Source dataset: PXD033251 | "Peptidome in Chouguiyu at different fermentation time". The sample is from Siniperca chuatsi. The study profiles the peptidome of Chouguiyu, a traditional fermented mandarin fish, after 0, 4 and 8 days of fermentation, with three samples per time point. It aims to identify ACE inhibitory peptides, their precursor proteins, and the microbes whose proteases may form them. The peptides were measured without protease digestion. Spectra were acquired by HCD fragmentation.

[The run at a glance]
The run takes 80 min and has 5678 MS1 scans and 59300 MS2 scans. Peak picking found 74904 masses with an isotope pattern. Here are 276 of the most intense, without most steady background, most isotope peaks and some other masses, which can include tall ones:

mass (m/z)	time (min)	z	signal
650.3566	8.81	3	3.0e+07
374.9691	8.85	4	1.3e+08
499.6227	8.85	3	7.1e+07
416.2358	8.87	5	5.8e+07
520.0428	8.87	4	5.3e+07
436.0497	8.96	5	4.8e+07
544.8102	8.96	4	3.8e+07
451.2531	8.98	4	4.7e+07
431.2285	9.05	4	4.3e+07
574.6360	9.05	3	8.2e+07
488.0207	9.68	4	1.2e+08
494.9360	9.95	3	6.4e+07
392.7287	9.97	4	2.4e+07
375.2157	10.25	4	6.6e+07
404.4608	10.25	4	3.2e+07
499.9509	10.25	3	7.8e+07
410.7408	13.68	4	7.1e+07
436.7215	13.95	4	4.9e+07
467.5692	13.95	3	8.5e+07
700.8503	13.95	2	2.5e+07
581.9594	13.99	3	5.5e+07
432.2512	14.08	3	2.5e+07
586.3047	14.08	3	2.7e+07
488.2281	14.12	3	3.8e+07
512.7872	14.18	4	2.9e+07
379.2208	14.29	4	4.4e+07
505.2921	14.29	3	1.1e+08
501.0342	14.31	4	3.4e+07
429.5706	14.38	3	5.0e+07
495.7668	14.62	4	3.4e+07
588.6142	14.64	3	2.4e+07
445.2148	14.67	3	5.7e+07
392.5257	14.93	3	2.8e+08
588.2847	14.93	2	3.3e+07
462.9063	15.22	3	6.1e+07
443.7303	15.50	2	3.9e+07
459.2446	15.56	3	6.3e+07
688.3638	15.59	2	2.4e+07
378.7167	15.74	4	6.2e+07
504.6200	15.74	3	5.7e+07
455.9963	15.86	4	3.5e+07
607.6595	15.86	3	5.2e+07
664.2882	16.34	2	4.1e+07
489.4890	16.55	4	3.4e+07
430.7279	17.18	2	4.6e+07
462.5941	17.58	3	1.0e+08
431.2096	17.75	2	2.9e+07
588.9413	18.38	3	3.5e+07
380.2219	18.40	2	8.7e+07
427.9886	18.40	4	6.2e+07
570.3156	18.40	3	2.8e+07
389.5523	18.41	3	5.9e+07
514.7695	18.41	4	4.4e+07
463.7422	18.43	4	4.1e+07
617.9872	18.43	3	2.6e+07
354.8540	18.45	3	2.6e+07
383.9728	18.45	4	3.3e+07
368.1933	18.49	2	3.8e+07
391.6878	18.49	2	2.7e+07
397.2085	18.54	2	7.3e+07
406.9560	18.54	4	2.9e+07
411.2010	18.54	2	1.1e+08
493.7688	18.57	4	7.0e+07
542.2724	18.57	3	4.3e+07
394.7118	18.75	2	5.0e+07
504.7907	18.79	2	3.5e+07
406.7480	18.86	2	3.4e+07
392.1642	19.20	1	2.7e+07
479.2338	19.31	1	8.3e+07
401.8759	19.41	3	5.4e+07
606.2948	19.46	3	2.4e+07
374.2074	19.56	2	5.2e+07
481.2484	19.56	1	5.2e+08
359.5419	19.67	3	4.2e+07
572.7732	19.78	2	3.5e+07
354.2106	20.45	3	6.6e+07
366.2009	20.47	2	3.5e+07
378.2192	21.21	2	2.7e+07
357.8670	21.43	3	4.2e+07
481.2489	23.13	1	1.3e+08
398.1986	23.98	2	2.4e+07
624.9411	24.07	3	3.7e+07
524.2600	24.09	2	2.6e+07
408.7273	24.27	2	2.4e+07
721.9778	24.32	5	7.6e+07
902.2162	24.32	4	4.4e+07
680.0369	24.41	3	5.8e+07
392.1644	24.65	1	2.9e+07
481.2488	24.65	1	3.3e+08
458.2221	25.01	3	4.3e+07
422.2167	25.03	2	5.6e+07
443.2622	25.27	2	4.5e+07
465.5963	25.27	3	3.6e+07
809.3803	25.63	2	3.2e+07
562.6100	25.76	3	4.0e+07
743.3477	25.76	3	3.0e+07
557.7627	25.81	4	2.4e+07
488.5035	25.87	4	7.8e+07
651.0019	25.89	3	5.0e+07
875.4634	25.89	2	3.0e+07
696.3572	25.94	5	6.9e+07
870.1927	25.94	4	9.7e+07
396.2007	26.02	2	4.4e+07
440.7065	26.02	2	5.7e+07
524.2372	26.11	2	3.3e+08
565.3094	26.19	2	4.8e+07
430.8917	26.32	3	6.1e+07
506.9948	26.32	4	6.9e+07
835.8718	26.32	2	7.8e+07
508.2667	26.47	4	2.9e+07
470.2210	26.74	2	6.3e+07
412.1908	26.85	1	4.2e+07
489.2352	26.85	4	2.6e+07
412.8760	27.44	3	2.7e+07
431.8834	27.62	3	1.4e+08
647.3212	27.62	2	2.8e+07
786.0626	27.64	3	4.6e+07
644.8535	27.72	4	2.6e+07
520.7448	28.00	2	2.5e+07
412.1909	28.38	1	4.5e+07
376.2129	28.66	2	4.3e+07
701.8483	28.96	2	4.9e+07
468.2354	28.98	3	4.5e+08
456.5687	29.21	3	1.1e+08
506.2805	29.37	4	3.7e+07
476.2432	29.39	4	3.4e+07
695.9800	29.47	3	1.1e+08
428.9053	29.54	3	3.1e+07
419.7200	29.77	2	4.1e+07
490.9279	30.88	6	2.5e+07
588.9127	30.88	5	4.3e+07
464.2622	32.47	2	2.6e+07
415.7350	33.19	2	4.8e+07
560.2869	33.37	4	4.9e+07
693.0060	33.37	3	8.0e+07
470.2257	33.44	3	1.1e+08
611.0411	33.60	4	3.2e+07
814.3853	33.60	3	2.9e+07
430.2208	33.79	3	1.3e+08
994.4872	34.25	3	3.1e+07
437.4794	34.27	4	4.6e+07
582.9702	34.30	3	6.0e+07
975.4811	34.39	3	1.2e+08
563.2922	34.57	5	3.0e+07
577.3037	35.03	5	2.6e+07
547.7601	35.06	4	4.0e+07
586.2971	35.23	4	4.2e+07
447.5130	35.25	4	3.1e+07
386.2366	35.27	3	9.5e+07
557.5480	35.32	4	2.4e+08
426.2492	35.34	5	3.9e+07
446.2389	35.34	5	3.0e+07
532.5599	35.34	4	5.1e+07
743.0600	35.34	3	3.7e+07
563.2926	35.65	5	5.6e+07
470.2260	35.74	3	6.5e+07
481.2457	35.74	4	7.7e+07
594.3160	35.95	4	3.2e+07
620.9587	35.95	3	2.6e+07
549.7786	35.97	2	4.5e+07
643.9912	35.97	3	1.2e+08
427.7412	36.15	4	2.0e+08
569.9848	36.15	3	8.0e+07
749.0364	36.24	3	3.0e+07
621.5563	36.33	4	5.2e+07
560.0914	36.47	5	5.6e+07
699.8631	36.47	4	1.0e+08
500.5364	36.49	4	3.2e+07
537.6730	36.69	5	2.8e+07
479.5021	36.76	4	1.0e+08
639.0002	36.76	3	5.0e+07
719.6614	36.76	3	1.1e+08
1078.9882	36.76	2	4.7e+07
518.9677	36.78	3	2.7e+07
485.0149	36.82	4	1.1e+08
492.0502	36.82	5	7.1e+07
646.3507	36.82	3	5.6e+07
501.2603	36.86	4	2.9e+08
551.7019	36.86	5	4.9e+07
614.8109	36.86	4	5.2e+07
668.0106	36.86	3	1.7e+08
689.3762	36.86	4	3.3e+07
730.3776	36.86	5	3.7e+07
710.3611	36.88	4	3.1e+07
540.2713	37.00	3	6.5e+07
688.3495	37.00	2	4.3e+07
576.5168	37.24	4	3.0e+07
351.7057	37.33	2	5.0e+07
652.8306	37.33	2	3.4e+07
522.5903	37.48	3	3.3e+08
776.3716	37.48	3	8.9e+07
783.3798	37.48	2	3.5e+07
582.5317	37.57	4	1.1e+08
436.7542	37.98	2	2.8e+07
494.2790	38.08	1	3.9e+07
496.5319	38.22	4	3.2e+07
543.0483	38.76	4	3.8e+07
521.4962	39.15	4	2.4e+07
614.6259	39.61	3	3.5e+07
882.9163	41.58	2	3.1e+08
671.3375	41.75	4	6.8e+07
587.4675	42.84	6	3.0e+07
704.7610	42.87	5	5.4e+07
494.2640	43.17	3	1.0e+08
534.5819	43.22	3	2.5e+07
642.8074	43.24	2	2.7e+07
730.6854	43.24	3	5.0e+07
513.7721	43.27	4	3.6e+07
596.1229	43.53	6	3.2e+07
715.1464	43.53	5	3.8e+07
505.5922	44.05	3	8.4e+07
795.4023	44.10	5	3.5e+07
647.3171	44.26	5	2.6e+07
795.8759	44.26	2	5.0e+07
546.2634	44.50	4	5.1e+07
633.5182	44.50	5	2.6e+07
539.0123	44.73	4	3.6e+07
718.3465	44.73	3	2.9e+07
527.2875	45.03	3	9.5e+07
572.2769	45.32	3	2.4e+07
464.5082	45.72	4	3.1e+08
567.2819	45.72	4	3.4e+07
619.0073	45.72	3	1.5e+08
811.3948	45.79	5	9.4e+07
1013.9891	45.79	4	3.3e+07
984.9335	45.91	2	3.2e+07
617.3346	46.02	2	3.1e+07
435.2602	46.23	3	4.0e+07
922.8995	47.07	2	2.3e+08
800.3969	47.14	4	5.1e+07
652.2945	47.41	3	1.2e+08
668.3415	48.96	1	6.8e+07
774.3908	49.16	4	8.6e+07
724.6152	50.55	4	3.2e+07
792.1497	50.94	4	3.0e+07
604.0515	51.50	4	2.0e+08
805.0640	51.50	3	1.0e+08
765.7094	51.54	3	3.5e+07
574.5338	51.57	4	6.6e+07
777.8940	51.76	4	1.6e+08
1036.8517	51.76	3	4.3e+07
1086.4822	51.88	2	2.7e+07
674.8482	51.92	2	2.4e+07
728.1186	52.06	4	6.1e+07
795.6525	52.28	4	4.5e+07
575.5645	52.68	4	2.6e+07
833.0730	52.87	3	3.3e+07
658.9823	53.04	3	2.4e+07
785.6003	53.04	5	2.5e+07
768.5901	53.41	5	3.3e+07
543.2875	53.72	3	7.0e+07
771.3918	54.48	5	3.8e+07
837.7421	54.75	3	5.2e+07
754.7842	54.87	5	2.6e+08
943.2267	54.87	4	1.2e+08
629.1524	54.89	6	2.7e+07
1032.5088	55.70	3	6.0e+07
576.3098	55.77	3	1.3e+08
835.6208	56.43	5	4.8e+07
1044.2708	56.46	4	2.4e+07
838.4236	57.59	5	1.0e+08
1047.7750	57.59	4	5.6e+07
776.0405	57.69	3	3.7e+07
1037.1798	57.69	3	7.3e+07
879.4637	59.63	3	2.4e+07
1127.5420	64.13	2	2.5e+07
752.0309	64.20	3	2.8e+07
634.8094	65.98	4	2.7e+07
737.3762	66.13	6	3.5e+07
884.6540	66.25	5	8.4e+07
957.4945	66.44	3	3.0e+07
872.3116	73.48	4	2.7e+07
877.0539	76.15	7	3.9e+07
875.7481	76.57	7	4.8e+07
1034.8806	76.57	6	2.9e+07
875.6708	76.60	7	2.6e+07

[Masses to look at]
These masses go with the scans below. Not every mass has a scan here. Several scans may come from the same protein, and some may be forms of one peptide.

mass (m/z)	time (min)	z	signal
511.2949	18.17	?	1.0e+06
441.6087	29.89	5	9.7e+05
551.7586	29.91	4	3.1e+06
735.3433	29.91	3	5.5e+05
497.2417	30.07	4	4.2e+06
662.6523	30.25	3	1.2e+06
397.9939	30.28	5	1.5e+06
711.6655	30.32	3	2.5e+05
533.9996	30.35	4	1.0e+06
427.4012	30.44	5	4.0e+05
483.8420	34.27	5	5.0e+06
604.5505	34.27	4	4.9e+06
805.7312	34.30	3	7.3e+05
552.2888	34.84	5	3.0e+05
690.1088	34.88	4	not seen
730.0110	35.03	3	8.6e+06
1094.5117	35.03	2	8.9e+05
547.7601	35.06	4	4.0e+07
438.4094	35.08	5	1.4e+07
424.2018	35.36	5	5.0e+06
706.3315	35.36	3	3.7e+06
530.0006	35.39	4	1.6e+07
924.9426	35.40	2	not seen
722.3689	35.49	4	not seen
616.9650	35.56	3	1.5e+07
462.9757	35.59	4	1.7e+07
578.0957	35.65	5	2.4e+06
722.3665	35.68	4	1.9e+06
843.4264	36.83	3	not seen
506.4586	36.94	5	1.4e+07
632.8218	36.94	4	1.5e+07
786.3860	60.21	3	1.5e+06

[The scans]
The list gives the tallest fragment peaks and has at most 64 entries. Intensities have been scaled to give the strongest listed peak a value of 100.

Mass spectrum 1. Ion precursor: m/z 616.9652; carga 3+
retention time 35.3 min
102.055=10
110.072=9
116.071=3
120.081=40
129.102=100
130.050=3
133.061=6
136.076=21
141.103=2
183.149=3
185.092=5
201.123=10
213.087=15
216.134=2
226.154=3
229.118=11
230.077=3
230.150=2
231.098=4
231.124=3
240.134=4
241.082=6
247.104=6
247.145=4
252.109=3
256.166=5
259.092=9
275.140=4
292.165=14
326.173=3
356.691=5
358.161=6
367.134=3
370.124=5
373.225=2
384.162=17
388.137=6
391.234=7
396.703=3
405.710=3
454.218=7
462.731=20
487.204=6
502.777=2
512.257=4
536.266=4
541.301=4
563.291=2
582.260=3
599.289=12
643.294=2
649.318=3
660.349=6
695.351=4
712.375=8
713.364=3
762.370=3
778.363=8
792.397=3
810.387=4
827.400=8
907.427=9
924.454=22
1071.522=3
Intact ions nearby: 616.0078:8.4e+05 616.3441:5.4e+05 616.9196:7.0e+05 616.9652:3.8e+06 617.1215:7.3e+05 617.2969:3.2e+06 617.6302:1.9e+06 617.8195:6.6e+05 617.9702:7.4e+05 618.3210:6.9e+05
Annotated peaks: 102.055 (imm(E)) | 110.072 (imm(H)) | 120.081 (imm(F)) | 133.061 (y_1) | 136.076 (imm(Y)) | 185.092 (int(PD-CO)) | 201.123 (int(LS)) | 213.087 (int(PD)) | 216.134 (int(SK)) | 229.118 (int(VE)) | 230.077 (y_2-NH3) | 231.098 (int(EE-CO)) | 241.082 (int(EE-H2O)) | 247.104 (y_2) | 252.109 (int(HN)) | 259.092 (int(EE)) | 275.140 (b_2-NH3) | 292.165 (b_2) | 326.173 (int(PDL)) | 356.691 (y_6++) | 358.161 (int(VEE)) | 367.134 (y_3-NH3) | 370.124 (int(EEE-H2O)) | 373.225 (b_3-H2O) | 384.162 (y_3) | 388.137 (int(EEE)) | 391.234 (b_3) | 454.218 (b_7-H2O++) | 462.731 (y_8++) | 487.204 (int(VEEE)) | 512.257 (y_4) | 536.266 (y_9++) | 541.301 (int(PDLSK)) | 582.260 (y_5-NH3) | 599.289 (y_5) | 649.318 (b_5) | 695.351 (y_6-NH3) | 712.375 (y_6) | 778.363 (b_6) | 827.400 (y_7) | 907.427 (b_7-H2O) | 924.454 (y_8) | 1071.522 (y_9)
Ranking:
1. YKVEEEFPDLSKHNN - firm, 99%

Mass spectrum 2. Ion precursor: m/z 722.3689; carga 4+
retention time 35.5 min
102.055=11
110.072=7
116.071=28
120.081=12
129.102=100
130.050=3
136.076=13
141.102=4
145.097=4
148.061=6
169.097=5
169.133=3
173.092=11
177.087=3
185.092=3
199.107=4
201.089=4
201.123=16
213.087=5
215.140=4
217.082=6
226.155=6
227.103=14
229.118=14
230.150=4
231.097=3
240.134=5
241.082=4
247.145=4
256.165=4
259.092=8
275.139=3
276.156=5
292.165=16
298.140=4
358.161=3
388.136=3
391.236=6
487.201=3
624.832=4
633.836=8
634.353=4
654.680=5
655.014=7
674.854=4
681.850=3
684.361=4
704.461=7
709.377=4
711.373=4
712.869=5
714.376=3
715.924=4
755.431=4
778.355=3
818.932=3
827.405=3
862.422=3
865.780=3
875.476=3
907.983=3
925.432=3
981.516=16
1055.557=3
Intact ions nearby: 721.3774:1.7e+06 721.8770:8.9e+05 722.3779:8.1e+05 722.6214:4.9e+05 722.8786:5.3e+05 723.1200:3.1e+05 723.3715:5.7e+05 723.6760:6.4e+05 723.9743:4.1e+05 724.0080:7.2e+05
Against scan 1, the neutral mass is about 1037.57 Da heavier. Shared peaks include scan 1's b_2, b_3 and b_6. Shifted by that mass, divided by the ion's charge: that scan's y_6++ to 875.476 (y_15++ here), y_8++ to 981.516 (y_17++ here).
Annotated peaks: 102.055 (imm(E)) | 110.072 (imm(H)) | 120.081 (imm(F)) | 130.050 (y_1-H2O) | 136.076 (imm(Y)) | 148.061 (y_1) | 275.139 (b_2-NH3) | 276.156 (y_2) | 292.165 (b_2) | 358.161 (int(VEE)) | 388.136 (int(EEE)) | 391.236 (b_3) | 487.201 (int(VEEE)) | 633.836 (y_11-H2O++) | 654.680 (y_17+++) | 655.014 (y_17+++ iso1) | 711.373 (y_12++) | 778.355 (b_6) | 818.932 (y_14++) | 875.476 (y_15++) | 925.432 (b_7) | 981.516 (y_17++)
Ranking:
1. YKVEEEFPDLSKHNNHMAKVLTKE - good, 90%

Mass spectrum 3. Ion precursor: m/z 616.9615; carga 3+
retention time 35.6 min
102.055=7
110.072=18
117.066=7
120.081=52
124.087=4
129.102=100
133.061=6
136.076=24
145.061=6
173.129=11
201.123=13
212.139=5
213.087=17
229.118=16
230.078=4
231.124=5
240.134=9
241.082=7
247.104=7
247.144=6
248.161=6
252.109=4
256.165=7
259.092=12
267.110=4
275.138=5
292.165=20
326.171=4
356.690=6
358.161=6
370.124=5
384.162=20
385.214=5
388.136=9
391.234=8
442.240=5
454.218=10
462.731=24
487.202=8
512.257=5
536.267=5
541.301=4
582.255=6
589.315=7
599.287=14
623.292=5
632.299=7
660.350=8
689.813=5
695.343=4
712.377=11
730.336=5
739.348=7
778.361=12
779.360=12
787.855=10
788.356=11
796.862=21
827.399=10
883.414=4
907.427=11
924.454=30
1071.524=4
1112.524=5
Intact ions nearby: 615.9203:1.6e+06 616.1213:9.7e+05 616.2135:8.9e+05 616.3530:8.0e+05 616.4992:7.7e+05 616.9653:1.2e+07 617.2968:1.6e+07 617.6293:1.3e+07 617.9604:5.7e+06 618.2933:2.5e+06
Same precursor as scan 1 and at about the same time. Recurring here: scan 1's y_5, y_6, y_6++, y_7, y_8, y_8++, y_9 and y_9++.
Annotated peaks: 102.055 (imm(E)) | 110.072 (imm(H)) | 120.081 (imm(F)) | 133.061 (y_1) | 136.076 (imm(Y)) | 173.129 (int(LS-CO)) | 201.123 (int(LS)) | 213.087 (int(PD)) | 229.118 (int(VE)) | 230.078 (y_2-NH3) | 241.082 (int(EE-H2O)) | 247.104 (y_2) | 252.109 (int(HN)) | 259.092 (int(EE)) | 275.138 (b_2-NH3) | 292.165 (b_2) | 326.171 (int(PDL)) | 356.690 (y_6++) | 358.161 (int(VEE)) | 370.124 (int(EEE-H2O)) | 384.162 (y_3) | 388.136 (int(EEE)) | 391.234 (b_3) | 454.218 (b_7-H2O++) | 462.731 (y_8++) | 487.202 (int(VEEE)) | 512.257 (y_4) | 536.267 (y_9++) | 541.301 (int(PDLSK)) | 599.287 (y_5) | 632.299 (b_5-NH3) | 695.343 (y_6-NH3) | 712.377 (y_6) | 778.361 (b_6) | 779.360 (y_13++) | 827.399 (y_7) | 907.427 (b_7-H2O) | 924.454 (y_8) | 1071.524 (y_9)
Ranking:
1. YKVEEEFPDLSKHNN - good, 90%

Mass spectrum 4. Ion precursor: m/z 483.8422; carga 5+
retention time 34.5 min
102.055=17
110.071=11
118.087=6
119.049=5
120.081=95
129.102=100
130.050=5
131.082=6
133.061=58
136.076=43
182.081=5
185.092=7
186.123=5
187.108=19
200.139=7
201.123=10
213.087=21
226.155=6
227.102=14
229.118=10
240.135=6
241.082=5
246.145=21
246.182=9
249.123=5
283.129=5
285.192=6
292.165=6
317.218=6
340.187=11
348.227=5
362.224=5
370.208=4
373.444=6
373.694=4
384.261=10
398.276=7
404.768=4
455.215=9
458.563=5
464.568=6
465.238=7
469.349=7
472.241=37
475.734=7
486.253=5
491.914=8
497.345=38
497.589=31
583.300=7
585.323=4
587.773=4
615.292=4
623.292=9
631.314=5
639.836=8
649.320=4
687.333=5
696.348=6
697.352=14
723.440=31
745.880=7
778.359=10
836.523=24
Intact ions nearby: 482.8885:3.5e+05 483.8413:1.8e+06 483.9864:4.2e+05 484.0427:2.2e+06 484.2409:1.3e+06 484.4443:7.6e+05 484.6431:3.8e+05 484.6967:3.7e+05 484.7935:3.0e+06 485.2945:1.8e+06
Relative to scan 2, the neutral mass is about 471.27 Da lighter. The peaks in common include that scan's b_2 and b_6. Shifted by that mass, divided by the ion's charge: scan 2's y_12++ to 475.734 (y_8++ here), y_14++ to 583.300 (y_10++ here), y_15++ to 639.836 (y_11++ here), y_17++ to 745.880 (y_13++ here), y_17+++ to 497.589 (y_13+++ here).
Annotated peaks: 102.055 (imm(E)) | 110.071 (imm(H)) | 118.087 (y_1) | 120.081 (imm(F)) | 136.076 (imm(Y)) | 246.182 (y_2) | 292.165 (b_2) | 317.218 (y_3) | 465.238 (y_12+++) | 475.734 (y_8++) | 486.253 (int(KVEE)) | 497.589 (y_13+++) | 583.300 (y_10++) | 585.323 (y_5) | 631.314 (b_5-H2O) | 639.836 (y_11++) | 649.320 (b_5) | 697.352 (y_12++) | 745.880 (y_13++) | 778.359 (b_6)
Ranking:
1. YKVEEEFPDLSKHNNHMAKV - firm, 99%

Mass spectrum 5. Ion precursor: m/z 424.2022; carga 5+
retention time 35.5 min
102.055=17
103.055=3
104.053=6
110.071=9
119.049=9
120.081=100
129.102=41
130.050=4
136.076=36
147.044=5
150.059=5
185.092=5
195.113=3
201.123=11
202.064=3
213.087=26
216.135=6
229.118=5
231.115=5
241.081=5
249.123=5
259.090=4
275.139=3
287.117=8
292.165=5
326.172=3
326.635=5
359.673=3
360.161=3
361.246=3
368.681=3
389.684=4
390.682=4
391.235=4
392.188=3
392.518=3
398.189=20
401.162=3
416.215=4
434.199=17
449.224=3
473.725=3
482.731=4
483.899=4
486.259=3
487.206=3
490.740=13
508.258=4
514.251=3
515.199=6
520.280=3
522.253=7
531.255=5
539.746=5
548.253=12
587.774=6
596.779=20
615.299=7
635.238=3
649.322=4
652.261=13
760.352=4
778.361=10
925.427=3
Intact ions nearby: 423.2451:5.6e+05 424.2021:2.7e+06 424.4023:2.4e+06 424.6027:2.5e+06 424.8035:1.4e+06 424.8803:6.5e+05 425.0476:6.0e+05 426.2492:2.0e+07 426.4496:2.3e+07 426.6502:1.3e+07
Against scan 1, this peptide measures about 268.10 Da heavier. Shared peaks include scan 1's b_2, b_3, b_5 and b_6. Shifted by that mass, divided by the ion's charge: scan 1's y_1 to 401.162 (y_3 here), y_2 to 515.199 (y_4 here), y_3 to 652.261 (y_5 here), y_6++ to 490.740 (y_8++ here), y_8++ to 596.779 (y_10++ here).
Annotated peaks: 102.055 (imm(E)) | 104.053 (imm(M)) | 110.071 (imm(H)) | 120.081 (imm(F)) | 136.076 (imm(Y)) | 150.059 (y_1) | 185.092 (int(PD-CO)) | 201.123 (int(LS)) | 213.087 (int(PD)) | 216.135 (int(SK)) | 229.118 (int(VE)) | 241.081 (int(EE-H2O)) | 259.090 (int(EE)) | 275.139 (b_2-NH3) | 287.117 (y_2) | 292.165 (b_2) | 326.172 (int(PDL)) | 326.635 (y_5++) | 389.684 (b_6++) | 390.682 (y_6++) | 391.235 (b_3) | 398.189 (y_10+++) | 401.162 (y_3) | 434.199 (y_7++) | 486.259 (int(KVEE)) | 487.206 (int(VEEE)) | 490.740 (y_8++) | 515.199 (y_4) | 520.280 (b_4) | 539.746 (y_9-NH3++) | 548.253 (y_9++) | 587.774 (y_10-H2O++) | 596.779 (y_10++) | 635.238 (y_5-NH3) | 649.322 (b_5) | 652.261 (y_5) | 760.352 (b_6-H2O) | 778.361 (b_6) | 925.427 (b_7)
Ranking:
1. YKVEEEFPDLSKHNNHM - firm, 99%

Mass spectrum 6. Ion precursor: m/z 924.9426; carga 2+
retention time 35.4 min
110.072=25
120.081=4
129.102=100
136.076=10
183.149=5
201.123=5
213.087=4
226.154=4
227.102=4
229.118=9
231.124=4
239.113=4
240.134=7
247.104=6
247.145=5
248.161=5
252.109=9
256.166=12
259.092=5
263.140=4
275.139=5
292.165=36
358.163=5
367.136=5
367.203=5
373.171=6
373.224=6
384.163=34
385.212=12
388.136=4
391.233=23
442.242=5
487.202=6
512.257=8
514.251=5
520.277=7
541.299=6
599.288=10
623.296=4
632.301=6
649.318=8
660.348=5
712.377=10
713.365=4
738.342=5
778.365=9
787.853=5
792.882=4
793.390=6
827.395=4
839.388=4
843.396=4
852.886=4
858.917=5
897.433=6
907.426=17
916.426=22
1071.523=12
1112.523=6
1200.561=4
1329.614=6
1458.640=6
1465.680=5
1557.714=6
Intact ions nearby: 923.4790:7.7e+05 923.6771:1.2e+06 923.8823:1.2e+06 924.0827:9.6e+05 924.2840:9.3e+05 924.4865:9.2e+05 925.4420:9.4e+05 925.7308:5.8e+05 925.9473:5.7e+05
Same neutral mass as scan 1, at another charge and at about the same time. Shared peaks include that scan's b_6, y_2, y_3, y_4, y_5, y_6, y_7 and y_9.
Annotated peaks: 110.072 (imm(H)) | 120.081 (imm(F)) | 136.076 (imm(Y)) | 201.123 (int(LS)) | 213.087 (int(PD)) | 229.118 (int(VE)) | 247.104 (y_2) | 252.109 (int(HN)) | 259.092 (int(EE)) | 275.139 (b_2-NH3) | 292.165 (b_2) | 358.163 (int(VEE)) | 367.136 (y_3-NH3) | 373.224 (b_3-H2O) | 384.163 (y_3) | 388.136 (int(EEE)) | 391.233 (b_3) | 487.202 (int(VEEE)) | 512.257 (y_4) | 520.277 (b_4) | 541.299 (int(PDLSK)) | 599.288 (y_5) | 649.318 (b_5) | 712.377 (y_6) | 778.365 (b_6) | 792.882 (b_13-H2O++) | 793.390 (b_13-H2O++ iso1) | 827.395 (y_7) | 858.917 (b_14++) | 907.426 (b_7-H2O) | 916.426 (prec-NH3++) | 1071.523 (y_9) | 1200.561 (y_10) | 1329.614 (y_11) | 1458.640 (y_12) | 1557.714 (y_13)
Ranking:
1. YKVEEEFPDLSKHNN - firm, 99%

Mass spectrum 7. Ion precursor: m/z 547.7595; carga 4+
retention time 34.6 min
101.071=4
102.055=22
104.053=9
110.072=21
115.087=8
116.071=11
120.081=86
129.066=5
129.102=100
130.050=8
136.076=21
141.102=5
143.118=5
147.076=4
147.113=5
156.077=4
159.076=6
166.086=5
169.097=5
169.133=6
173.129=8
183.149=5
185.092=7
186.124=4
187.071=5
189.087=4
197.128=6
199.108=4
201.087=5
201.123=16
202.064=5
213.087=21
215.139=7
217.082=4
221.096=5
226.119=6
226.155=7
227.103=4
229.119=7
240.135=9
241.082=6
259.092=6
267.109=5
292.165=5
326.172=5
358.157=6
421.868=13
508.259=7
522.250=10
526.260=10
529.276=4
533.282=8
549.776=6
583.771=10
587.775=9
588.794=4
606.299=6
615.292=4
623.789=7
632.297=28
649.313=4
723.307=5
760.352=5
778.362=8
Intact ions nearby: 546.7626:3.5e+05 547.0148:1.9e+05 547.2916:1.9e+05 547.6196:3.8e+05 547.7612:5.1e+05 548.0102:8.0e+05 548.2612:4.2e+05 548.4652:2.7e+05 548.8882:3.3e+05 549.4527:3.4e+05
Compared with scan 5, the neutral mass is about 71.03 Da heavier. Recurring here: scan 5's b_2, b_5 and b_6. Shifted by that mass, divided by the ion's charge: scan 5's y_1 to 221.096 (y_2 here), y_2 to 358.157 (y_3 here), y_5 to 723.307 (y_6 here), y_8++ to 526.260 (y_9++ here), y_9++ to 583.771 (y_10++ here).
Annotated peaks: 102.055 (imm(E)) | 104.053 (imm(M)) | 110.072 (imm(H)) | 120.081 (imm(F)) | 136.076 (imm(Y)) | 221.096 (y_2) | 292.165 (b_2) | 326.172 (int(PDL)) | 358.157 (y_3) | 421.868 (y_11+++) | 526.260 (y_9++) | 583.771 (y_10++) | 623.789 (y_11-NH3++) | 632.297 (y_11++) | 649.313 (b_5) | 723.307 (y_6) | 760.352 (b_6-H2O) | 778.362 (b_6)
Ranking:
1. YKVEEEFPDLSKHNNHMA - firm, 99%

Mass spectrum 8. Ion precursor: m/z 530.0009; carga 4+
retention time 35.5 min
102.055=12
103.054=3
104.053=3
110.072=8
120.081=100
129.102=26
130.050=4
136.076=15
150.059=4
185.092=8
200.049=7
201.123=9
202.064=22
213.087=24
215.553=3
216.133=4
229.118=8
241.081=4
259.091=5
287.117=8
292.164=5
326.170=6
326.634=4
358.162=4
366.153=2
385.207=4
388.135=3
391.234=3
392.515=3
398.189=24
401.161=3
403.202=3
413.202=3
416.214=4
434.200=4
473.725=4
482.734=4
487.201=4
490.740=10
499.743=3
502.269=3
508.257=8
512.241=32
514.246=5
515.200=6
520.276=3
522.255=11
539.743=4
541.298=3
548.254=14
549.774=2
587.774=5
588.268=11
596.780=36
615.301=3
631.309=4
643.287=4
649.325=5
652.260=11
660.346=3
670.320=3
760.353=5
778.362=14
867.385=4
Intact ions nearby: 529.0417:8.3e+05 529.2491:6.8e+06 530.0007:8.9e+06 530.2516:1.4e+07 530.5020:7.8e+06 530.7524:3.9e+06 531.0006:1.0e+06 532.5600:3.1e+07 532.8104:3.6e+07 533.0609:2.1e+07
The same neutral mass as scan 5, at another charge and at about the same time. Recurring here: scan 5's y_4, y_5, y_5++, y_7++, y_8++, y_9++, y_10++ and y_10+++.
Annotated peaks: 102.055 (imm(E)) | 104.053 (imm(M)) | 110.072 (imm(H)) | 120.081 (imm(F)) | 136.076 (imm(Y)) | 150.059 (y_1) | 185.092 (int(PD-CO)) | 201.123 (int(LS)) | 213.087 (int(PD)) | 216.133 (int(SK)) | 229.118 (int(VE)) | 241.081 (int(EE-H2O)) | 259.091 (int(EE)) | 287.117 (y_2) | 292.164 (b_2) | 326.170 (int(PDL)) | 326.634 (y_5++) | 358.162 (int(VEE)) | 366.153 (int(HNN)) | 388.135 (int(EEE)) | 391.234 (b_3) | 398.189 (y_10+++) | 401.161 (y_3) | 413.202 (int(PDLS)) | 434.200 (y_7++) | 487.201 (int(VEEE)) | 490.740 (y_8++) | 502.269 (b_4-H2O) | 515.200 (y_4) | 520.276 (b_4) | 539.743 (y_9-NH3++) | 541.298 (int(PDLSK)) | 548.254 (y_9++) | 587.774 (y_10-H2O++) | 588.268 (y_10-NH3++) | 596.780 (y_10++) | 631.309 (b_5-H2O) | 649.325 (b_5) | 652.260 (y_5) | 670.320 (y_11++) | 760.353 (b_6-H2O) | 778.362 (b_6) | 867.385 (y_7)
Ranking:
1. YKVEEEFPDLSKHNNHM - firm, 99%

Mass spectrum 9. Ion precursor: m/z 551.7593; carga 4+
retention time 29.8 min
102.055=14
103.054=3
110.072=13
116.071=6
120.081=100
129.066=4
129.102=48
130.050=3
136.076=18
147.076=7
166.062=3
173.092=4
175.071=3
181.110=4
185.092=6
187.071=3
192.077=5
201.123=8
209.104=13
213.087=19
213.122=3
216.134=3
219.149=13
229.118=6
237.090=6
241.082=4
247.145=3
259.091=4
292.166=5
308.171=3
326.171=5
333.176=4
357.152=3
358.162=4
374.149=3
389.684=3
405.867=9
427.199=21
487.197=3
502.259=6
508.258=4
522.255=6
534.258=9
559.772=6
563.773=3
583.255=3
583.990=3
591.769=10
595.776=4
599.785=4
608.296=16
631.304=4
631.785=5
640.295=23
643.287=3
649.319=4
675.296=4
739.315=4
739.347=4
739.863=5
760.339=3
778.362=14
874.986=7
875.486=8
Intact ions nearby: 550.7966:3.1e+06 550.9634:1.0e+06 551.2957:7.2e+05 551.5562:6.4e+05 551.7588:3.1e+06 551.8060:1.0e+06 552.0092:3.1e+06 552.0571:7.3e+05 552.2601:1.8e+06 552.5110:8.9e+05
Compared with scan 7, the neutral mass is about 16.00 Da heavier. Shared peaks include scan 7's b_2, b_5 and b_6. Shifted by that mass, divided by the ion's charge: scan 7's y_2 to 237.090, y_3 to 374.149, y_9++ to 534.258, y_10++ to 591.769, y_11++ to 640.295.
Annotated peaks: 102.055 (imm(E)) | 110.072 (imm(H)) | 120.081 (imm(F)) | 136.076 (imm(Y)) | 173.092 (y_2-CH4SO) | 185.092 (int(PD-CO)) | 201.123 (int(LS)) | 213.087 (int(PD)) | 216.134 (int(SK)) | 229.118 (int(VE)) | 237.090 (y_2) | 241.082 (int(EE-H2O)) | 259.091 (int(EE)) | 292.166 (b_2) | 326.171 (int(PDL)) | 358.162 (int(VEE)) | 374.149 (y_3) | 389.684 (b_6++) | 427.199 (y_11+++) | 502.259 (y_9-CH4SO++) | 534.258 (y_9++) | 559.772 (y_10-CH4SO++) | 583.255 (y_10-NH3++) | 591.769 (y_10++) | 608.296 (y_11-CH4SO++) | 631.304 (b_5-H2O) | 631.785 (y_11-NH3++) | 640.295 (y_11++) | 649.319 (b_5) | 675.296 (y_6-CH4SO) | 778.362 (b_6)
Ranking:
1. YKVEEEFPDLSKHNNHM(ox)A - good, 90%

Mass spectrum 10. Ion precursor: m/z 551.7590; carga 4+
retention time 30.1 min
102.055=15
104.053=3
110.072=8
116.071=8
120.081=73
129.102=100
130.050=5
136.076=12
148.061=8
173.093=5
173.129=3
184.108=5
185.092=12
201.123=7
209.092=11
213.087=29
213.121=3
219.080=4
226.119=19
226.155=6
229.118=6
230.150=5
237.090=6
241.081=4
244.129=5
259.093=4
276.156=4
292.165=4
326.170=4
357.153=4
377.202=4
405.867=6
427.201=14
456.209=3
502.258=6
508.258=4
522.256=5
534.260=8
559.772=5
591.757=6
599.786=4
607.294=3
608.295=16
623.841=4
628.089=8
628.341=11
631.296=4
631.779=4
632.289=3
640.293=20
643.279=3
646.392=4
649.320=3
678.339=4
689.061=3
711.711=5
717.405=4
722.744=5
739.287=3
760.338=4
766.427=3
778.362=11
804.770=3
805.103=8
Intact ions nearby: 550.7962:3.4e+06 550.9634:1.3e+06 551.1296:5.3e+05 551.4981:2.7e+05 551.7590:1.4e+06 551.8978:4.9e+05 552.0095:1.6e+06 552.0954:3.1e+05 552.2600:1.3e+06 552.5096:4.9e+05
The same precursor as scan 9 and at about the same time. The peaks in common include scan 9's b_2, b_5, b_6, y_2, y_9++, y_11++ and y_11+++.
Annotated peaks: 102.055 (imm(E)) | 104.053 (imm(M)) | 110.072 (imm(H)) | 120.081 (imm(F)) | 136.076 (imm(Y)) | 173.093 (y_2-CH4SO) | 219.080 (y_2-H2O) | 237.090 (y_2) | 292.165 (b_2) | 326.170 (int(PDL)) | 427.201 (y_11+++) | 502.258 (b_4-H2O) | 534.260 (y_9++) | 608.295 (y_11-CH4SO++) | 631.779 (y_11-NH3++) | 632.289 (b_5-NH3) | 640.293 (y_11++) | 649.320 (b_5) | 739.287 (y_6) | 760.338 (b_6-H2O) | 778.362 (b_6)
Ranking:
1. YKVEEEFPDLSKHNNHM(ox)A - good, 90%

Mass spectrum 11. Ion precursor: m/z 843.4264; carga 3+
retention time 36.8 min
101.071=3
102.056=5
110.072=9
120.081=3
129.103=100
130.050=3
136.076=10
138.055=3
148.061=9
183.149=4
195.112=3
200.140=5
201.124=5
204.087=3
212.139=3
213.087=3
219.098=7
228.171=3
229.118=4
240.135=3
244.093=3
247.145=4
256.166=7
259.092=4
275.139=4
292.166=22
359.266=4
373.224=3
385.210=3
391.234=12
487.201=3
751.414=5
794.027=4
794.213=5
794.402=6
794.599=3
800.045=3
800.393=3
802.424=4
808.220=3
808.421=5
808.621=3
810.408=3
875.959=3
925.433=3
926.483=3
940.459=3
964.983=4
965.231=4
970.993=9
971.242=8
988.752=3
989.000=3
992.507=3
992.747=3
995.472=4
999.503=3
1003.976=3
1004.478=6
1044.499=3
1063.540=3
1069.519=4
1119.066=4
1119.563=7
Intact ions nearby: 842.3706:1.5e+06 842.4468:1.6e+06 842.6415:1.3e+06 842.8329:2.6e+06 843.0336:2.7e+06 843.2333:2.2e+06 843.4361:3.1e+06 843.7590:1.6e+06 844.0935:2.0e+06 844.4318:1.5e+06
Against scan 4, the neutral mass is about 113.08 Da heavier. Recurring here: that scan's b_2. Moved by the same mass, divided by the ion's charge: scan 4's y_2 to 359.266 (y_3 here), y_13++ to 802.424 (y_14++ here).
Annotated peaks: 102.056 (imm(E)) | 110.072 (imm(H)) | 120.081 (imm(F)) | 136.076 (imm(Y)) | 275.139 (b_2-NH3) | 292.166 (b_2) | 359.266 (y_3) | 373.224 (b_3-H2O) | 391.234 (b_3) | 487.201 (int(VEEE)) | 802.424 (y_14++) | 875.959 (y_15++) | 925.433 (b_7) | 926.483 (y_8) | 1004.478 (b_8-H2O) | 1063.540 (y_9) | 1069.519 (y_18++) | 1119.066 (y_19++) | 1119.563 (y_19++ iso1)
Ranking:
1. YKVEEEFPDLSKHNNHMAKVL - good, 90%

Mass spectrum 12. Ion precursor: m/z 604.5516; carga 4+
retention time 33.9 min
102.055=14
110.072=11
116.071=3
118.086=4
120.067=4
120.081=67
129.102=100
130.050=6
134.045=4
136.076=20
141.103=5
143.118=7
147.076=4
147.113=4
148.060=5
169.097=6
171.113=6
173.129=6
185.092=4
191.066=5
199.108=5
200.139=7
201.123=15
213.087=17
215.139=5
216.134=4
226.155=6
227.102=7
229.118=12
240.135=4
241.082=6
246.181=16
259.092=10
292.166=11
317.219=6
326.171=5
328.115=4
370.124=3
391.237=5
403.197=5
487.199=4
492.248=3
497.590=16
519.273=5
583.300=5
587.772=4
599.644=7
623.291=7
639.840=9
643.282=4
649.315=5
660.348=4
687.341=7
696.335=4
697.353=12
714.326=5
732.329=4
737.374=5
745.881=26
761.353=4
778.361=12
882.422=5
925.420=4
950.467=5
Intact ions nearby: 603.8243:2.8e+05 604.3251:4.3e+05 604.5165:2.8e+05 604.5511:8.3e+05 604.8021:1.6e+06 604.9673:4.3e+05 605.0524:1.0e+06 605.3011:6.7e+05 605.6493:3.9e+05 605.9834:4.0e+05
Same neutral mass as scan 4, at another charge. Recurring here: scan 4's y_1, y_2, y_3, y_10++, y_11++, y_12++, y_13++ and y_13+++.
Annotated peaks: 102.055 (imm(E)) | 110.072 (imm(H)) | 118.086 (y_1) | 120.081 (imm(F)) | 136.076 (imm(Y)) | 246.181 (y_2) | 292.166 (b_2) | 317.219 (y_3) | 326.171 (int(PDL)) | 391.237 (b_3) | 497.590 (y_13+++) | 583.300 (y_10++) | 639.840 (y_11++) | 649.315 (b_5) | 697.353 (y_12++) | 737.374 (y_13-NH3++) | 745.881 (y_13++) | 778.361 (b_6) | 950.467 (y_8)
Ranking:
1. YKVEEEFPDLSKHNNHMAKV - firm, 99%

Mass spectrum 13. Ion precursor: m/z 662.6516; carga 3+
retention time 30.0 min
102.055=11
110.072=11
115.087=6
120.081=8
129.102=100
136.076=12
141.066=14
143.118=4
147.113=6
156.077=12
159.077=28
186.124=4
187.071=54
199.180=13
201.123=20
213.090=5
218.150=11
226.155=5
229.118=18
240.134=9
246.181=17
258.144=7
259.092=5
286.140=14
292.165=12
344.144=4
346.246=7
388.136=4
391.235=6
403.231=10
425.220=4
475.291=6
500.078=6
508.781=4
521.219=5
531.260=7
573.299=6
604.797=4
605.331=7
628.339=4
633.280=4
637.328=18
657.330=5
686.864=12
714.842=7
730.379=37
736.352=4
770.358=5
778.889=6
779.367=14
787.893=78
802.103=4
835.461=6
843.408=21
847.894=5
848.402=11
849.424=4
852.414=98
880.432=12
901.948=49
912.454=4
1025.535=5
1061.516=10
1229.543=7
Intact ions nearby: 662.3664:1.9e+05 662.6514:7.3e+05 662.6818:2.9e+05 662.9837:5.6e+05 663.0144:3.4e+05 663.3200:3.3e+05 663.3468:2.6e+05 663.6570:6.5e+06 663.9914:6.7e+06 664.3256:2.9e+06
Relative to scan 8, the neutral mass is about 131.04 Da lighter. Shared peaks include that scan's b_2 and b_3. Moved by the same mass, divided by the ion's charge: scan 8's y_2 to 156.077 (y_1 here), y_5 to 521.219 (y_4 here), y_7 to 736.352 (y_6 here), y_8++ to 425.220 (y_7++ here), y_10++ to 531.260 (y_9++ here).
Annotated peaks: 102.055 (imm(E)) | 110.072 (imm(H)) | 120.081 (imm(F)) | 136.076 (imm(Y)) | 156.077 (y_1) | 292.165 (b_2) | 391.235 (b_3) | 425.220 (y_7++) | 521.219 (y_4) | 531.260 (y_9++) | 604.797 (y_10++) | 736.352 (y_6) | 847.894 (y_14++) | 849.424 (y_7) | 1061.516 (y_9)
Ranking:
1. YKVEEEFPDLSKHNNH - good, 90%

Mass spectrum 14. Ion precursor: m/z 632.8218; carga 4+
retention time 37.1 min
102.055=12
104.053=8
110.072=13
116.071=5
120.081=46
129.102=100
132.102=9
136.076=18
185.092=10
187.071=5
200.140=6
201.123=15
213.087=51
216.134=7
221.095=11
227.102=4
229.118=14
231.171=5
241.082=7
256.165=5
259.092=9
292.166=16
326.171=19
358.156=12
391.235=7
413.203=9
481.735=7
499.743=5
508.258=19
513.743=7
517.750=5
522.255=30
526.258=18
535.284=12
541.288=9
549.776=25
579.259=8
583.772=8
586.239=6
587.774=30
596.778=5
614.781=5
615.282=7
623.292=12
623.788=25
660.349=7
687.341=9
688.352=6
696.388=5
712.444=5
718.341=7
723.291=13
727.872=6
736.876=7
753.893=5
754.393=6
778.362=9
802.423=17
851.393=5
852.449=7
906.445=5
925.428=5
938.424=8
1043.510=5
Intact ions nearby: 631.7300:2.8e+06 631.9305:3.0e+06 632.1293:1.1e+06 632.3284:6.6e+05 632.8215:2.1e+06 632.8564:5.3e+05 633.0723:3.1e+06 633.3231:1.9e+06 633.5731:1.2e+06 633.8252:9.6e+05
Same neutral mass as scan 11, at another charge and at about the same time. Shared peaks include scan 11's b_2, b_3, b_7 and y_14++.
Annotated peaks: 102.055 (imm(E)) | 104.053 (imm(M)) | 110.072 (imm(H)) | 120.081 (imm(F)) | 132.102 (y_1) | 136.076 (imm(Y)) | 231.171 (y_2) | 292.166 (b_2) | 326.171 (int(PDL)) | 391.235 (b_3) | 413.203 (int(PDLS)) | 535.284 (y_14+++) | 696.388 (y_12++) | 753.893 (y_13++) | 754.393 (y_13++ iso1) | 778.362 (b_6) | 802.423 (y_14++) | 925.428 (b_7)
Ranking:
1. YKVEEEFPDLSKHNNHMAKVL - good, 90%

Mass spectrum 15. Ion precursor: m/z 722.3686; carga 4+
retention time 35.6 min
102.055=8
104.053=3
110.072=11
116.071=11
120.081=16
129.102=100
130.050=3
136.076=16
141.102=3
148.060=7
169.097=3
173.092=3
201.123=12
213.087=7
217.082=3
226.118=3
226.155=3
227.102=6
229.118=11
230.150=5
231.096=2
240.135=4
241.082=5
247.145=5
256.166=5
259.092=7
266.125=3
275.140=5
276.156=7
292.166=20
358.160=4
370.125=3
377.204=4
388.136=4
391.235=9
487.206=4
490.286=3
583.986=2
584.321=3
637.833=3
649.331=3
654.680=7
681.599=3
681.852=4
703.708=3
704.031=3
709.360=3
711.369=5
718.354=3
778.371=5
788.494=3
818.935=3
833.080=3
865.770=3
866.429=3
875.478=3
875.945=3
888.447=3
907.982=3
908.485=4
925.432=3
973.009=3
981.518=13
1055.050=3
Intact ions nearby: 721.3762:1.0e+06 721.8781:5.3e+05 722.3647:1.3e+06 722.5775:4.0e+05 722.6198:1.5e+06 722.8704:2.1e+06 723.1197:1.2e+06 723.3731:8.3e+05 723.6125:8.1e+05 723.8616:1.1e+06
The same precursor as scan 2 and at about the same time. Shared peaks include that scan's b_7, y_1, y_2, y_12++, y_14++, y_15++, y_17++ and y_17+++.
Annotated peaks: 102.055 (imm(E)) | 104.053 (imm(M)) | 110.072 (imm(H)) | 120.081 (imm(F)) | 130.050 (y_1-H2O) | 136.076 (imm(Y)) | 148.060 (y_1) | 275.140 (b_2-NH3) | 276.156 (y_2) | 292.166 (b_2) | 358.160 (int(VEE)) | 370.125 (int(EEE-H2O)) | 377.204 (y_3) | 388.136 (int(EEE)) | 391.235 (b_3) | 487.206 (int(VEEE)) | 490.286 (y_4) | 583.986 (y_15+++) | 584.321 (y_15+++ iso1) | 654.680 (y_17+++) | 681.599 (y_23++++) | 681.852 (y_23++++ iso1) | 703.708 (y_18+++) | 711.369 (y_12++) | 778.371 (b_6) | 788.494 (y_7) | 818.935 (y_14++) | 865.770 (y_22+++) | 875.478 (y_15++) | 925.432 (b_7) | 973.009 (y_17-NH3++) | 981.518 (y_17++) | 1055.050 (y_18++)
Ranking:
1. YKVEEEFPDLSKHNNHMAKVLTKE - firm, 99%

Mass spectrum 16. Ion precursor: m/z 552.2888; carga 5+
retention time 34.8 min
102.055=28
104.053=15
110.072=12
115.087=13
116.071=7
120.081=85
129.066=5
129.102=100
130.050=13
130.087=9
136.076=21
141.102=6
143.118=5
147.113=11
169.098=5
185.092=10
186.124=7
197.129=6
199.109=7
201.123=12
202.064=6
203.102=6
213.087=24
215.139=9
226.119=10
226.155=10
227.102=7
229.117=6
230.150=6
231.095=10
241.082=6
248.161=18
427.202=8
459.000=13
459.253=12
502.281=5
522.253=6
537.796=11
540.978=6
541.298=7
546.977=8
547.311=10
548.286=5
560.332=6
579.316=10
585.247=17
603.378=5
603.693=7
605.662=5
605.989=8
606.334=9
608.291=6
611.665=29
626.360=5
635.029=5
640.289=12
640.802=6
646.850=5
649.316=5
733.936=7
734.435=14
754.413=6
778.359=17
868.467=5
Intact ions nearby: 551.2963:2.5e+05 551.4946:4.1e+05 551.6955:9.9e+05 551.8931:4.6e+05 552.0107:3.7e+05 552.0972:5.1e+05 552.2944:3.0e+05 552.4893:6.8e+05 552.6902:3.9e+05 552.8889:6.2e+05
Against scan 15, the neutral mass is about 129.04 Da lighter. The peaks in common include that scan's b_6. Moved by the same mass, divided by the ion's charge: scan 15's y_2 to 147.113 (y_1 here), y_3 to 248.161 (y_2 here), y_12++ to 646.850 (y_11++ here), y_14++ to 754.413 (y_13++ here), y_15+++ to 540.978 (y_14+++ here).
Annotated peaks: 102.055 (imm(E)) | 104.053 (imm(M)) | 110.072 (imm(H)) | 116.071 (y_2-NH3++) | 120.081 (imm(F)) | 129.102 (y_1-H2O) | 130.087 (y_1-NH3) | 136.076 (imm(Y)) | 147.113 (y_1) | 230.150 (y_2-H2O) | 248.161 (y_2) | 540.978 (y_14+++) | 541.298 (int(PDLSK)) | 579.316 (y_15+++) | 611.665 (y_16+++) | 646.850 (y_11++) | 649.316 (b_5) | 754.413 (y_13++) | 778.359 (b_6) | 868.467 (y_15++)
Ranking:
1. YKVEEEFPDLSKHNNHMAKVLTK - good, 90%

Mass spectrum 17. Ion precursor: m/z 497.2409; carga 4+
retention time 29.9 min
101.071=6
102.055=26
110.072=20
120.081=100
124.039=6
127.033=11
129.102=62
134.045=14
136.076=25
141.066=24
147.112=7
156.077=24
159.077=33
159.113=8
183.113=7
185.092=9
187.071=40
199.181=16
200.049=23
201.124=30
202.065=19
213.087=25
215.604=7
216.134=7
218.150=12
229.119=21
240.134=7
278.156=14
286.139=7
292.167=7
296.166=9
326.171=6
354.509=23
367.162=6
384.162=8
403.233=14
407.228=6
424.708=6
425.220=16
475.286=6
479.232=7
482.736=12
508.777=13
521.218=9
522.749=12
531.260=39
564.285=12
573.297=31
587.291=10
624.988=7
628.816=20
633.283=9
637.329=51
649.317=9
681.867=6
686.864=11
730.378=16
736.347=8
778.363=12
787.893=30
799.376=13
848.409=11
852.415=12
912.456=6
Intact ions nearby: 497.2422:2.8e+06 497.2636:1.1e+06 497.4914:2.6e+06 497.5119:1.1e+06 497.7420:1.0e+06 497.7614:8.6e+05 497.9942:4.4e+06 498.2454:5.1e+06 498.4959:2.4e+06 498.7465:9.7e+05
Same neutral mass as scan 13, at another charge and at about the same time. The peaks in common include scan 13's b_2, y_1, y_4, y_6, y_7++ and y_9++.
Annotated peaks: 102.055 (imm(E)) | 110.072 (imm(H)) | 120.081 (imm(F)) | 136.076 (imm(Y)) | 156.077 (y_1) | 292.167 (b_2) | 326.171 (int(PDL)) | 354.509 (y_9+++) | 384.162 (y_3) | 425.220 (y_7++) | 482.736 (y_8++) | 521.218 (y_4) | 522.749 (y_9-NH3++) | 531.260 (y_9++) | 649.317 (b_5) | 736.347 (y_6) | 778.363 (b_6)
Ranking:
1. YKVEEEFPDLSKHNNH - firm, 99%

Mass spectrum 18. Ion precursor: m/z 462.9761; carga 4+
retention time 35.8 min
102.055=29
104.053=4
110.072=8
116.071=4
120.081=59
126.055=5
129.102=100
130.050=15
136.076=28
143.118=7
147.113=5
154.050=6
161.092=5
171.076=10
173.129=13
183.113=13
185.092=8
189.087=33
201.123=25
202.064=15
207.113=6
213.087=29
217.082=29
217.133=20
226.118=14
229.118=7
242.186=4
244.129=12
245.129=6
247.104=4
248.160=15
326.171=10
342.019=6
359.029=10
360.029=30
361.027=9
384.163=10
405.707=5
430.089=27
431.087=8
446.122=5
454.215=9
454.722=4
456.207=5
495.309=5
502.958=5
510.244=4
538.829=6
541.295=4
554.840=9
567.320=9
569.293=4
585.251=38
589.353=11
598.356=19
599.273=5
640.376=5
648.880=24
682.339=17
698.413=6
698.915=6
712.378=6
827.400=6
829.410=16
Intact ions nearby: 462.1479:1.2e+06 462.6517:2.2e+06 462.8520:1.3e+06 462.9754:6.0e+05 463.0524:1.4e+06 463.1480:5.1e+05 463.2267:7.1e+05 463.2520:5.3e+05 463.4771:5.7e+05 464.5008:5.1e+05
Same neutral mass as scan 1, in a different charge state. Shared peaks include scan 1's y_2, y_3, y_6 and y_7.
Annotated peaks: 102.055 (imm(E)) | 110.072 (imm(H)) | 120.081 (imm(F)) | 136.076 (imm(Y)) | 247.104 (y_2) | 384.163 (y_3) | 454.215 (b_7-H2O++) | 712.378 (y_6) | 827.400 (y_7)
Ranking:
1. YKVEEEFPDLSKHNN - good, 90%

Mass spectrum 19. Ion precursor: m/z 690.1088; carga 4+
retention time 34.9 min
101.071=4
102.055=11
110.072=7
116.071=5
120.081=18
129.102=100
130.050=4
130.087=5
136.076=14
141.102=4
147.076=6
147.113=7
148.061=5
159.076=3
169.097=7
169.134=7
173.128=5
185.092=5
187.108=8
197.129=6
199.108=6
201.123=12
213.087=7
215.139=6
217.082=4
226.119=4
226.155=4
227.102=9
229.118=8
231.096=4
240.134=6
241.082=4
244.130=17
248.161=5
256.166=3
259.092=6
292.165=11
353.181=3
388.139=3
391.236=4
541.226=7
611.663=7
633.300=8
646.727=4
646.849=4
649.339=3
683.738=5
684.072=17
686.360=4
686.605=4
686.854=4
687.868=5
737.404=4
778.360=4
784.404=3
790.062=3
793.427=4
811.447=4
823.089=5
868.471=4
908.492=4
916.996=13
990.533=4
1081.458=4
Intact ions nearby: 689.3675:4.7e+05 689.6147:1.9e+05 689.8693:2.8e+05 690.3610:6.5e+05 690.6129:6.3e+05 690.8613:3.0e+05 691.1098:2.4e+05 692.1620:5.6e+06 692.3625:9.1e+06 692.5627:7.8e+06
Same neutral mass as scan 16, in a different charge state and at about the same time. Recurring here: that scan's b_6, y_1, y_2, y_11++, y_15++ and y_16+++.
Annotated peaks: 102.055 (imm(E)) | 110.072 (imm(H)) | 116.071 (y_2-NH3++) | 120.081 (imm(F)) | 129.102 (y_1-H2O) | 130.087 (y_1-NH3) | 136.076 (imm(Y)) | 147.113 (y_1) | 248.161 (y_2) | 292.165 (b_2) | 391.236 (b_3) | 611.663 (y_16+++) | 646.849 (y_11++) | 649.339 (y_22++++) | 778.360 (b_6) | 868.471 (y_15++) | 908.492 (y_16-NH3++) | 916.996 (y_16++) | 990.533 (y_17++)
Ranking:
1. YKVEEEFPDLSKHNNHMAKVLTK - good, 90%

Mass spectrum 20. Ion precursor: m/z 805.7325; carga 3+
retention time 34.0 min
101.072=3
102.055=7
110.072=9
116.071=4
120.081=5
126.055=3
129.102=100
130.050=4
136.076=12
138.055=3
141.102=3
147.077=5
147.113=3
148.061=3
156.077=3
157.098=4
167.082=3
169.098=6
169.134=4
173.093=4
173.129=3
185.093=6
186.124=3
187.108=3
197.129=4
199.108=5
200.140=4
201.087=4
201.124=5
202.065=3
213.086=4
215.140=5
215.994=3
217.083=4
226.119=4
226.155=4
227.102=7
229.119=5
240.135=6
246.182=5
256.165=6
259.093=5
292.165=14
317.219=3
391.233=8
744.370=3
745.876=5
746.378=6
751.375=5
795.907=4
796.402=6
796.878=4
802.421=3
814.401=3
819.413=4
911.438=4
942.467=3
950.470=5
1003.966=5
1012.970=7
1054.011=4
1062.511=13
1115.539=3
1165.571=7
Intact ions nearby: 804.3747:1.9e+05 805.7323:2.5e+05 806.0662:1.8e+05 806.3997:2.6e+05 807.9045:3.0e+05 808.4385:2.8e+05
The same neutral mass as scan 4, at another charge. Shared peaks include scan 4's b_2, y_2, y_3 and y_13++.
Annotated peaks: 102.055 (imm(E)) | 110.072 (imm(H)) | 120.081 (imm(F)) | 136.076 (imm(Y)) | 246.182 (y_2) | 292.165 (b_2) | 317.219 (y_3) | 391.233 (b_3) | 745.876 (y_13++) | 746.378 (y_13++ iso1) | 751.375 (y_19+++) | 819.413 (y_14++) | 950.470 (y_8) | 1003.966 (y_17-H2O++) | 1012.970 (y_17++) | 1054.011 (y_18-NH3++) | 1062.511 (y_18++) | 1165.571 (y_10)
Ranking:
1. YKVEEEFPDLSKHNNHMAKV - good, 90%

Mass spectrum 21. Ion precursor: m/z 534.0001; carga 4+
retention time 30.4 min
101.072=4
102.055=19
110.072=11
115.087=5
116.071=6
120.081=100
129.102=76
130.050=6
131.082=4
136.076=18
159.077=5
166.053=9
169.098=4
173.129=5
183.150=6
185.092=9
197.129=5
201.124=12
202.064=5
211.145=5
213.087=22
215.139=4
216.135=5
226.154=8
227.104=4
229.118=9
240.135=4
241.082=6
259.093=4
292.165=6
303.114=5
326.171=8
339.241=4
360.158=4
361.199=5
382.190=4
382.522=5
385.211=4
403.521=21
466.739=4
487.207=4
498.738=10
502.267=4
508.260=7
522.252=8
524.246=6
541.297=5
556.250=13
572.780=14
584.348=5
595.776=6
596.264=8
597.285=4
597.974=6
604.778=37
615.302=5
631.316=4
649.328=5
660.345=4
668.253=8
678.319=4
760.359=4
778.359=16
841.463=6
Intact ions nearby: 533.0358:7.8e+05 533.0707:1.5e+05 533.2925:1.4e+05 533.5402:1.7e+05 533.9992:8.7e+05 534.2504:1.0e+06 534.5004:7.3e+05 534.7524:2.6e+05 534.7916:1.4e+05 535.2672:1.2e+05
Relative to scan 5, the neutral mass is about 16.00 Da heavier. Recurring here: scan 5's b_2 and b_6. Moved by the same mass, divided by the ion's charge: that scan's y_1 to 166.053, y_2 to 303.114, y_5 to 668.253, y_8++ to 498.738, y_9++ to 556.250.
Annotated peaks: 102.055 (imm(E)) | 110.072 (imm(H)) | 120.081 (imm(F)) | 136.076 (imm(Y)) | 166.053 (y_1) | 173.129 (int(LS-CO)) | 185.092 (int(PD-CO)) | 201.124 (int(LS)) | 213.087 (int(PD)) | 216.135 (int(SK)) | 229.118 (int(VE)) | 241.082 (int(EE-H2O)) | 259.093 (int(EE)) | 292.165 (b_2) | 303.114 (y_2) | 326.171 (int(PDL)) | 360.158 (int(FPD)) | 403.521 (y_10+++) | 466.739 (y_8-CH4SO++) | 487.207 (int(VEEE)) | 498.738 (y_8++) | 502.267 (b_4-H2O) | 541.297 (int(PDLSK)) | 556.250 (y_9++) | 572.780 (y_10-CH4SO++) | 595.776 (y_10-H2O++) | 596.264 (y_10-NH3++) | 604.778 (y_10++) | 668.253 (y_5) | 678.319 (y_11++) | 760.359 (b_6-H2O) | 778.359 (b_6)
Ranking:
1. YKVEEEFPDLSKHNNHM(ox) - firm, 98%

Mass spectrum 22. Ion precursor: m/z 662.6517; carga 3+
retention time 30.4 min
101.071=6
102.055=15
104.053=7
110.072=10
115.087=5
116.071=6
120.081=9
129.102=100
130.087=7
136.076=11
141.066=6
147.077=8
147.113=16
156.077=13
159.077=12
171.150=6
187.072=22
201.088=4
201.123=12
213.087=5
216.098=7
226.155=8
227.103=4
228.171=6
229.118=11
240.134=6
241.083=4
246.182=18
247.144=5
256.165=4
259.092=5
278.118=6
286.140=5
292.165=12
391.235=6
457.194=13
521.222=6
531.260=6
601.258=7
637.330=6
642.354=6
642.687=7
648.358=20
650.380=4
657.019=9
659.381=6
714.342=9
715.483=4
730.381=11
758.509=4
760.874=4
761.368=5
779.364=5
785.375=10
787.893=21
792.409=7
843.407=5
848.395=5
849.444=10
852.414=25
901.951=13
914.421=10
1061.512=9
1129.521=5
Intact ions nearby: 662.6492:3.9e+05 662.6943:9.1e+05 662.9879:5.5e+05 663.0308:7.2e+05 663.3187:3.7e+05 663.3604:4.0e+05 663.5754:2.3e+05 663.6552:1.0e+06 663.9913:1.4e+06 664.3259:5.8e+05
The same precursor as scan 13 and at about the same time. The peaks in common include scan 13's b_2, b_3, y_1, y_4, y_9 and y_9++.
Annotated peaks: 102.055 (imm(E)) | 110.072 (imm(H)) | 120.081 (imm(F)) | 136.076 (imm(Y)) | 156.077 (y_1) | 292.165 (b_2) | 391.235 (b_3) | 521.222 (y_4) | 531.260 (y_9++) | 1061.512 (y_9)
Ranking:
1. YKVEEEFPDLSKHNNH - good, 90%

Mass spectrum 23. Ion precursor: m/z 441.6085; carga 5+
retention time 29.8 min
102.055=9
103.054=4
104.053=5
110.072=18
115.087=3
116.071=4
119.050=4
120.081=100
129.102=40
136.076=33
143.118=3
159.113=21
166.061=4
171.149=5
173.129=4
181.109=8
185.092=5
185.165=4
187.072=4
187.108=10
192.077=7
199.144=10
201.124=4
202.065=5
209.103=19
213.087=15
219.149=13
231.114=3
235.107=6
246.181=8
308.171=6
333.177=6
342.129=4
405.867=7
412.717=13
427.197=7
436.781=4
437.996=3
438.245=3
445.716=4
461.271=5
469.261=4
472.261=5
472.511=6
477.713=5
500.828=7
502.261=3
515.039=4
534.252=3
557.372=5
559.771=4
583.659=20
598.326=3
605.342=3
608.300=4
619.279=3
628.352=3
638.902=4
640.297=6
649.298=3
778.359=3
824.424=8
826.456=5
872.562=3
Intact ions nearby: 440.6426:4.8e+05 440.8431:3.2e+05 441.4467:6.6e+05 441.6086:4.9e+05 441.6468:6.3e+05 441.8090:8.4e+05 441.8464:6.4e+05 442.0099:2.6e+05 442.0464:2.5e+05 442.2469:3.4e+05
The same neutral mass as scan 10, at another charge and at about the same time. The peaks in common include scan 10's b_6, y_9++, y_11++ and y_11+++.
Annotated peaks: 102.055 (imm(E)) | 104.053 (imm(M)) | 110.072 (imm(H)) | 120.081 (imm(F)) | 136.076 (imm(Y)) | 427.197 (y_11+++) | 445.716 (y_8-CH4SO++) | 477.713 (y_8++) | 502.261 (b_4-H2O) | 534.252 (y_9++) | 640.297 (y_11++) | 778.359 (b_6)
Ranking:
1. YKVEEEFPDLSKHNNHM(ox)A - tentative, 60%

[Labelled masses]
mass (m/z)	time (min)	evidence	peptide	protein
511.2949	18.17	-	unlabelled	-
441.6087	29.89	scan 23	YKVEEEFPDLSKHNNHM(ox)A (uncertain)	creatine kinase (C7ASM1), if the peptide is right
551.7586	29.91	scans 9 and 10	YKVEEEFPDLSKHNNHM(ox)A	creatine kinase (C7ASM1)
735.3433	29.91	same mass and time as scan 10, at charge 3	YKVEEEFPDLSKHNNHM(ox)A	creatine kinase (C7ASM1)
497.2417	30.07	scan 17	YKVEEEFPDLSKHNNH	creatine kinase (C7ASM1)
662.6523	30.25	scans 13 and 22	YKVEEEFPDLSKHNNH	creatine kinase (C7ASM1)
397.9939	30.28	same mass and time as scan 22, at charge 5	YKVEEEFPDLSKHNNH	creatine kinase (C7ASM1)
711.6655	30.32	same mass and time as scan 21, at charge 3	YKVEEEFPDLSKHNNHM(ox)	creatine kinase (C7ASM1)
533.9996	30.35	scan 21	YKVEEEFPDLSKHNNHM(ox)	creatine kinase (C7ASM1)
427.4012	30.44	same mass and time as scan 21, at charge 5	YKVEEEFPDLSKHNNHM(ox)	creatine kinase (C7ASM1)
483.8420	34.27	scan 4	YKVEEEFPDLSKHNNHMAKV	creatine kinase (C7ASM1)
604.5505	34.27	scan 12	YKVEEEFPDLSKHNNHMAKV	creatine kinase (C7ASM1)
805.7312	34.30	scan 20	YKVEEEFPDLSKHNNHMAKV	creatine kinase (C7ASM1)
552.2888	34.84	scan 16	YKVEEEFPDLSKHNNHMAKVLTK	creatine kinase (C7ASM1)
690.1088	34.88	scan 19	YKVEEEFPDLSKHNNHMAKVLTK	creatine kinase (C7ASM1)
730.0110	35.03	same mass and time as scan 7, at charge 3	YKVEEEFPDLSKHNNHMA	creatine kinase (C7ASM1)
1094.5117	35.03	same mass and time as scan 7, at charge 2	YKVEEEFPDLSKHNNHMA	creatine kinase (C7ASM1)
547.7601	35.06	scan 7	YKVEEEFPDLSKHNNHMA	creatine kinase (C7ASM1)
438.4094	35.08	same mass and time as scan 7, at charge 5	YKVEEEFPDLSKHNNHMA	creatine kinase (C7ASM1)
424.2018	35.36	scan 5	YKVEEEFPDLSKHNNHM	creatine kinase (C7ASM1)
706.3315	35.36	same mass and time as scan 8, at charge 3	YKVEEEFPDLSKHNNHM	creatine kinase (C7ASM1)
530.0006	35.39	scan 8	YKVEEEFPDLSKHNNHM	creatine kinase (C7ASM1)
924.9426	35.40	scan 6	YKVEEEFPDLSKHNN	creatine kinase (C7ASM1)
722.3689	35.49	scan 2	YKVEEEFPDLSKHNNHMAKVLTKE	creatine kinase (C7ASM1)
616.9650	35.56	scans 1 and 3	YKVEEEFPDLSKHNN	creatine kinase (C7ASM1)
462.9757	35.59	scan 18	YKVEEEFPDLSKHNN	creatine kinase (C7ASM1)
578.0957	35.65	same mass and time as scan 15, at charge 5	YKVEEEFPDLSKHNNHMAKVLTKE	creatine kinase (C7ASM1)
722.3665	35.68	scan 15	YKVEEEFPDLSKHNNHMAKVLTKE	creatine kinase (C7ASM1)
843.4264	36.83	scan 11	YKVEEEFPDLSKHNNHMAKVL	creatine kinase (C7ASM1)
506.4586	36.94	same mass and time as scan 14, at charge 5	YKVEEEFPDLSKHNNHMAKVL	creatine kinase (C7ASM1)
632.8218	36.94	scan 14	YKVEEEFPDLSKHNNHMAKVL	creatine kinase (C7ASM1)
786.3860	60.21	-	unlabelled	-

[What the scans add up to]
- Scans 1, 2, 3, 4, 5, 6, 7, 8, 9, 10, 11, 12, 13, 14, 15, 16, 17, 18, 19, 20, 21 and 22: 8 peptides of creatine kinase (C7ASM1, Siniperca chuatsi). These scans cover residues 14-37 of its 381 residues. Scan 23 may belong here too.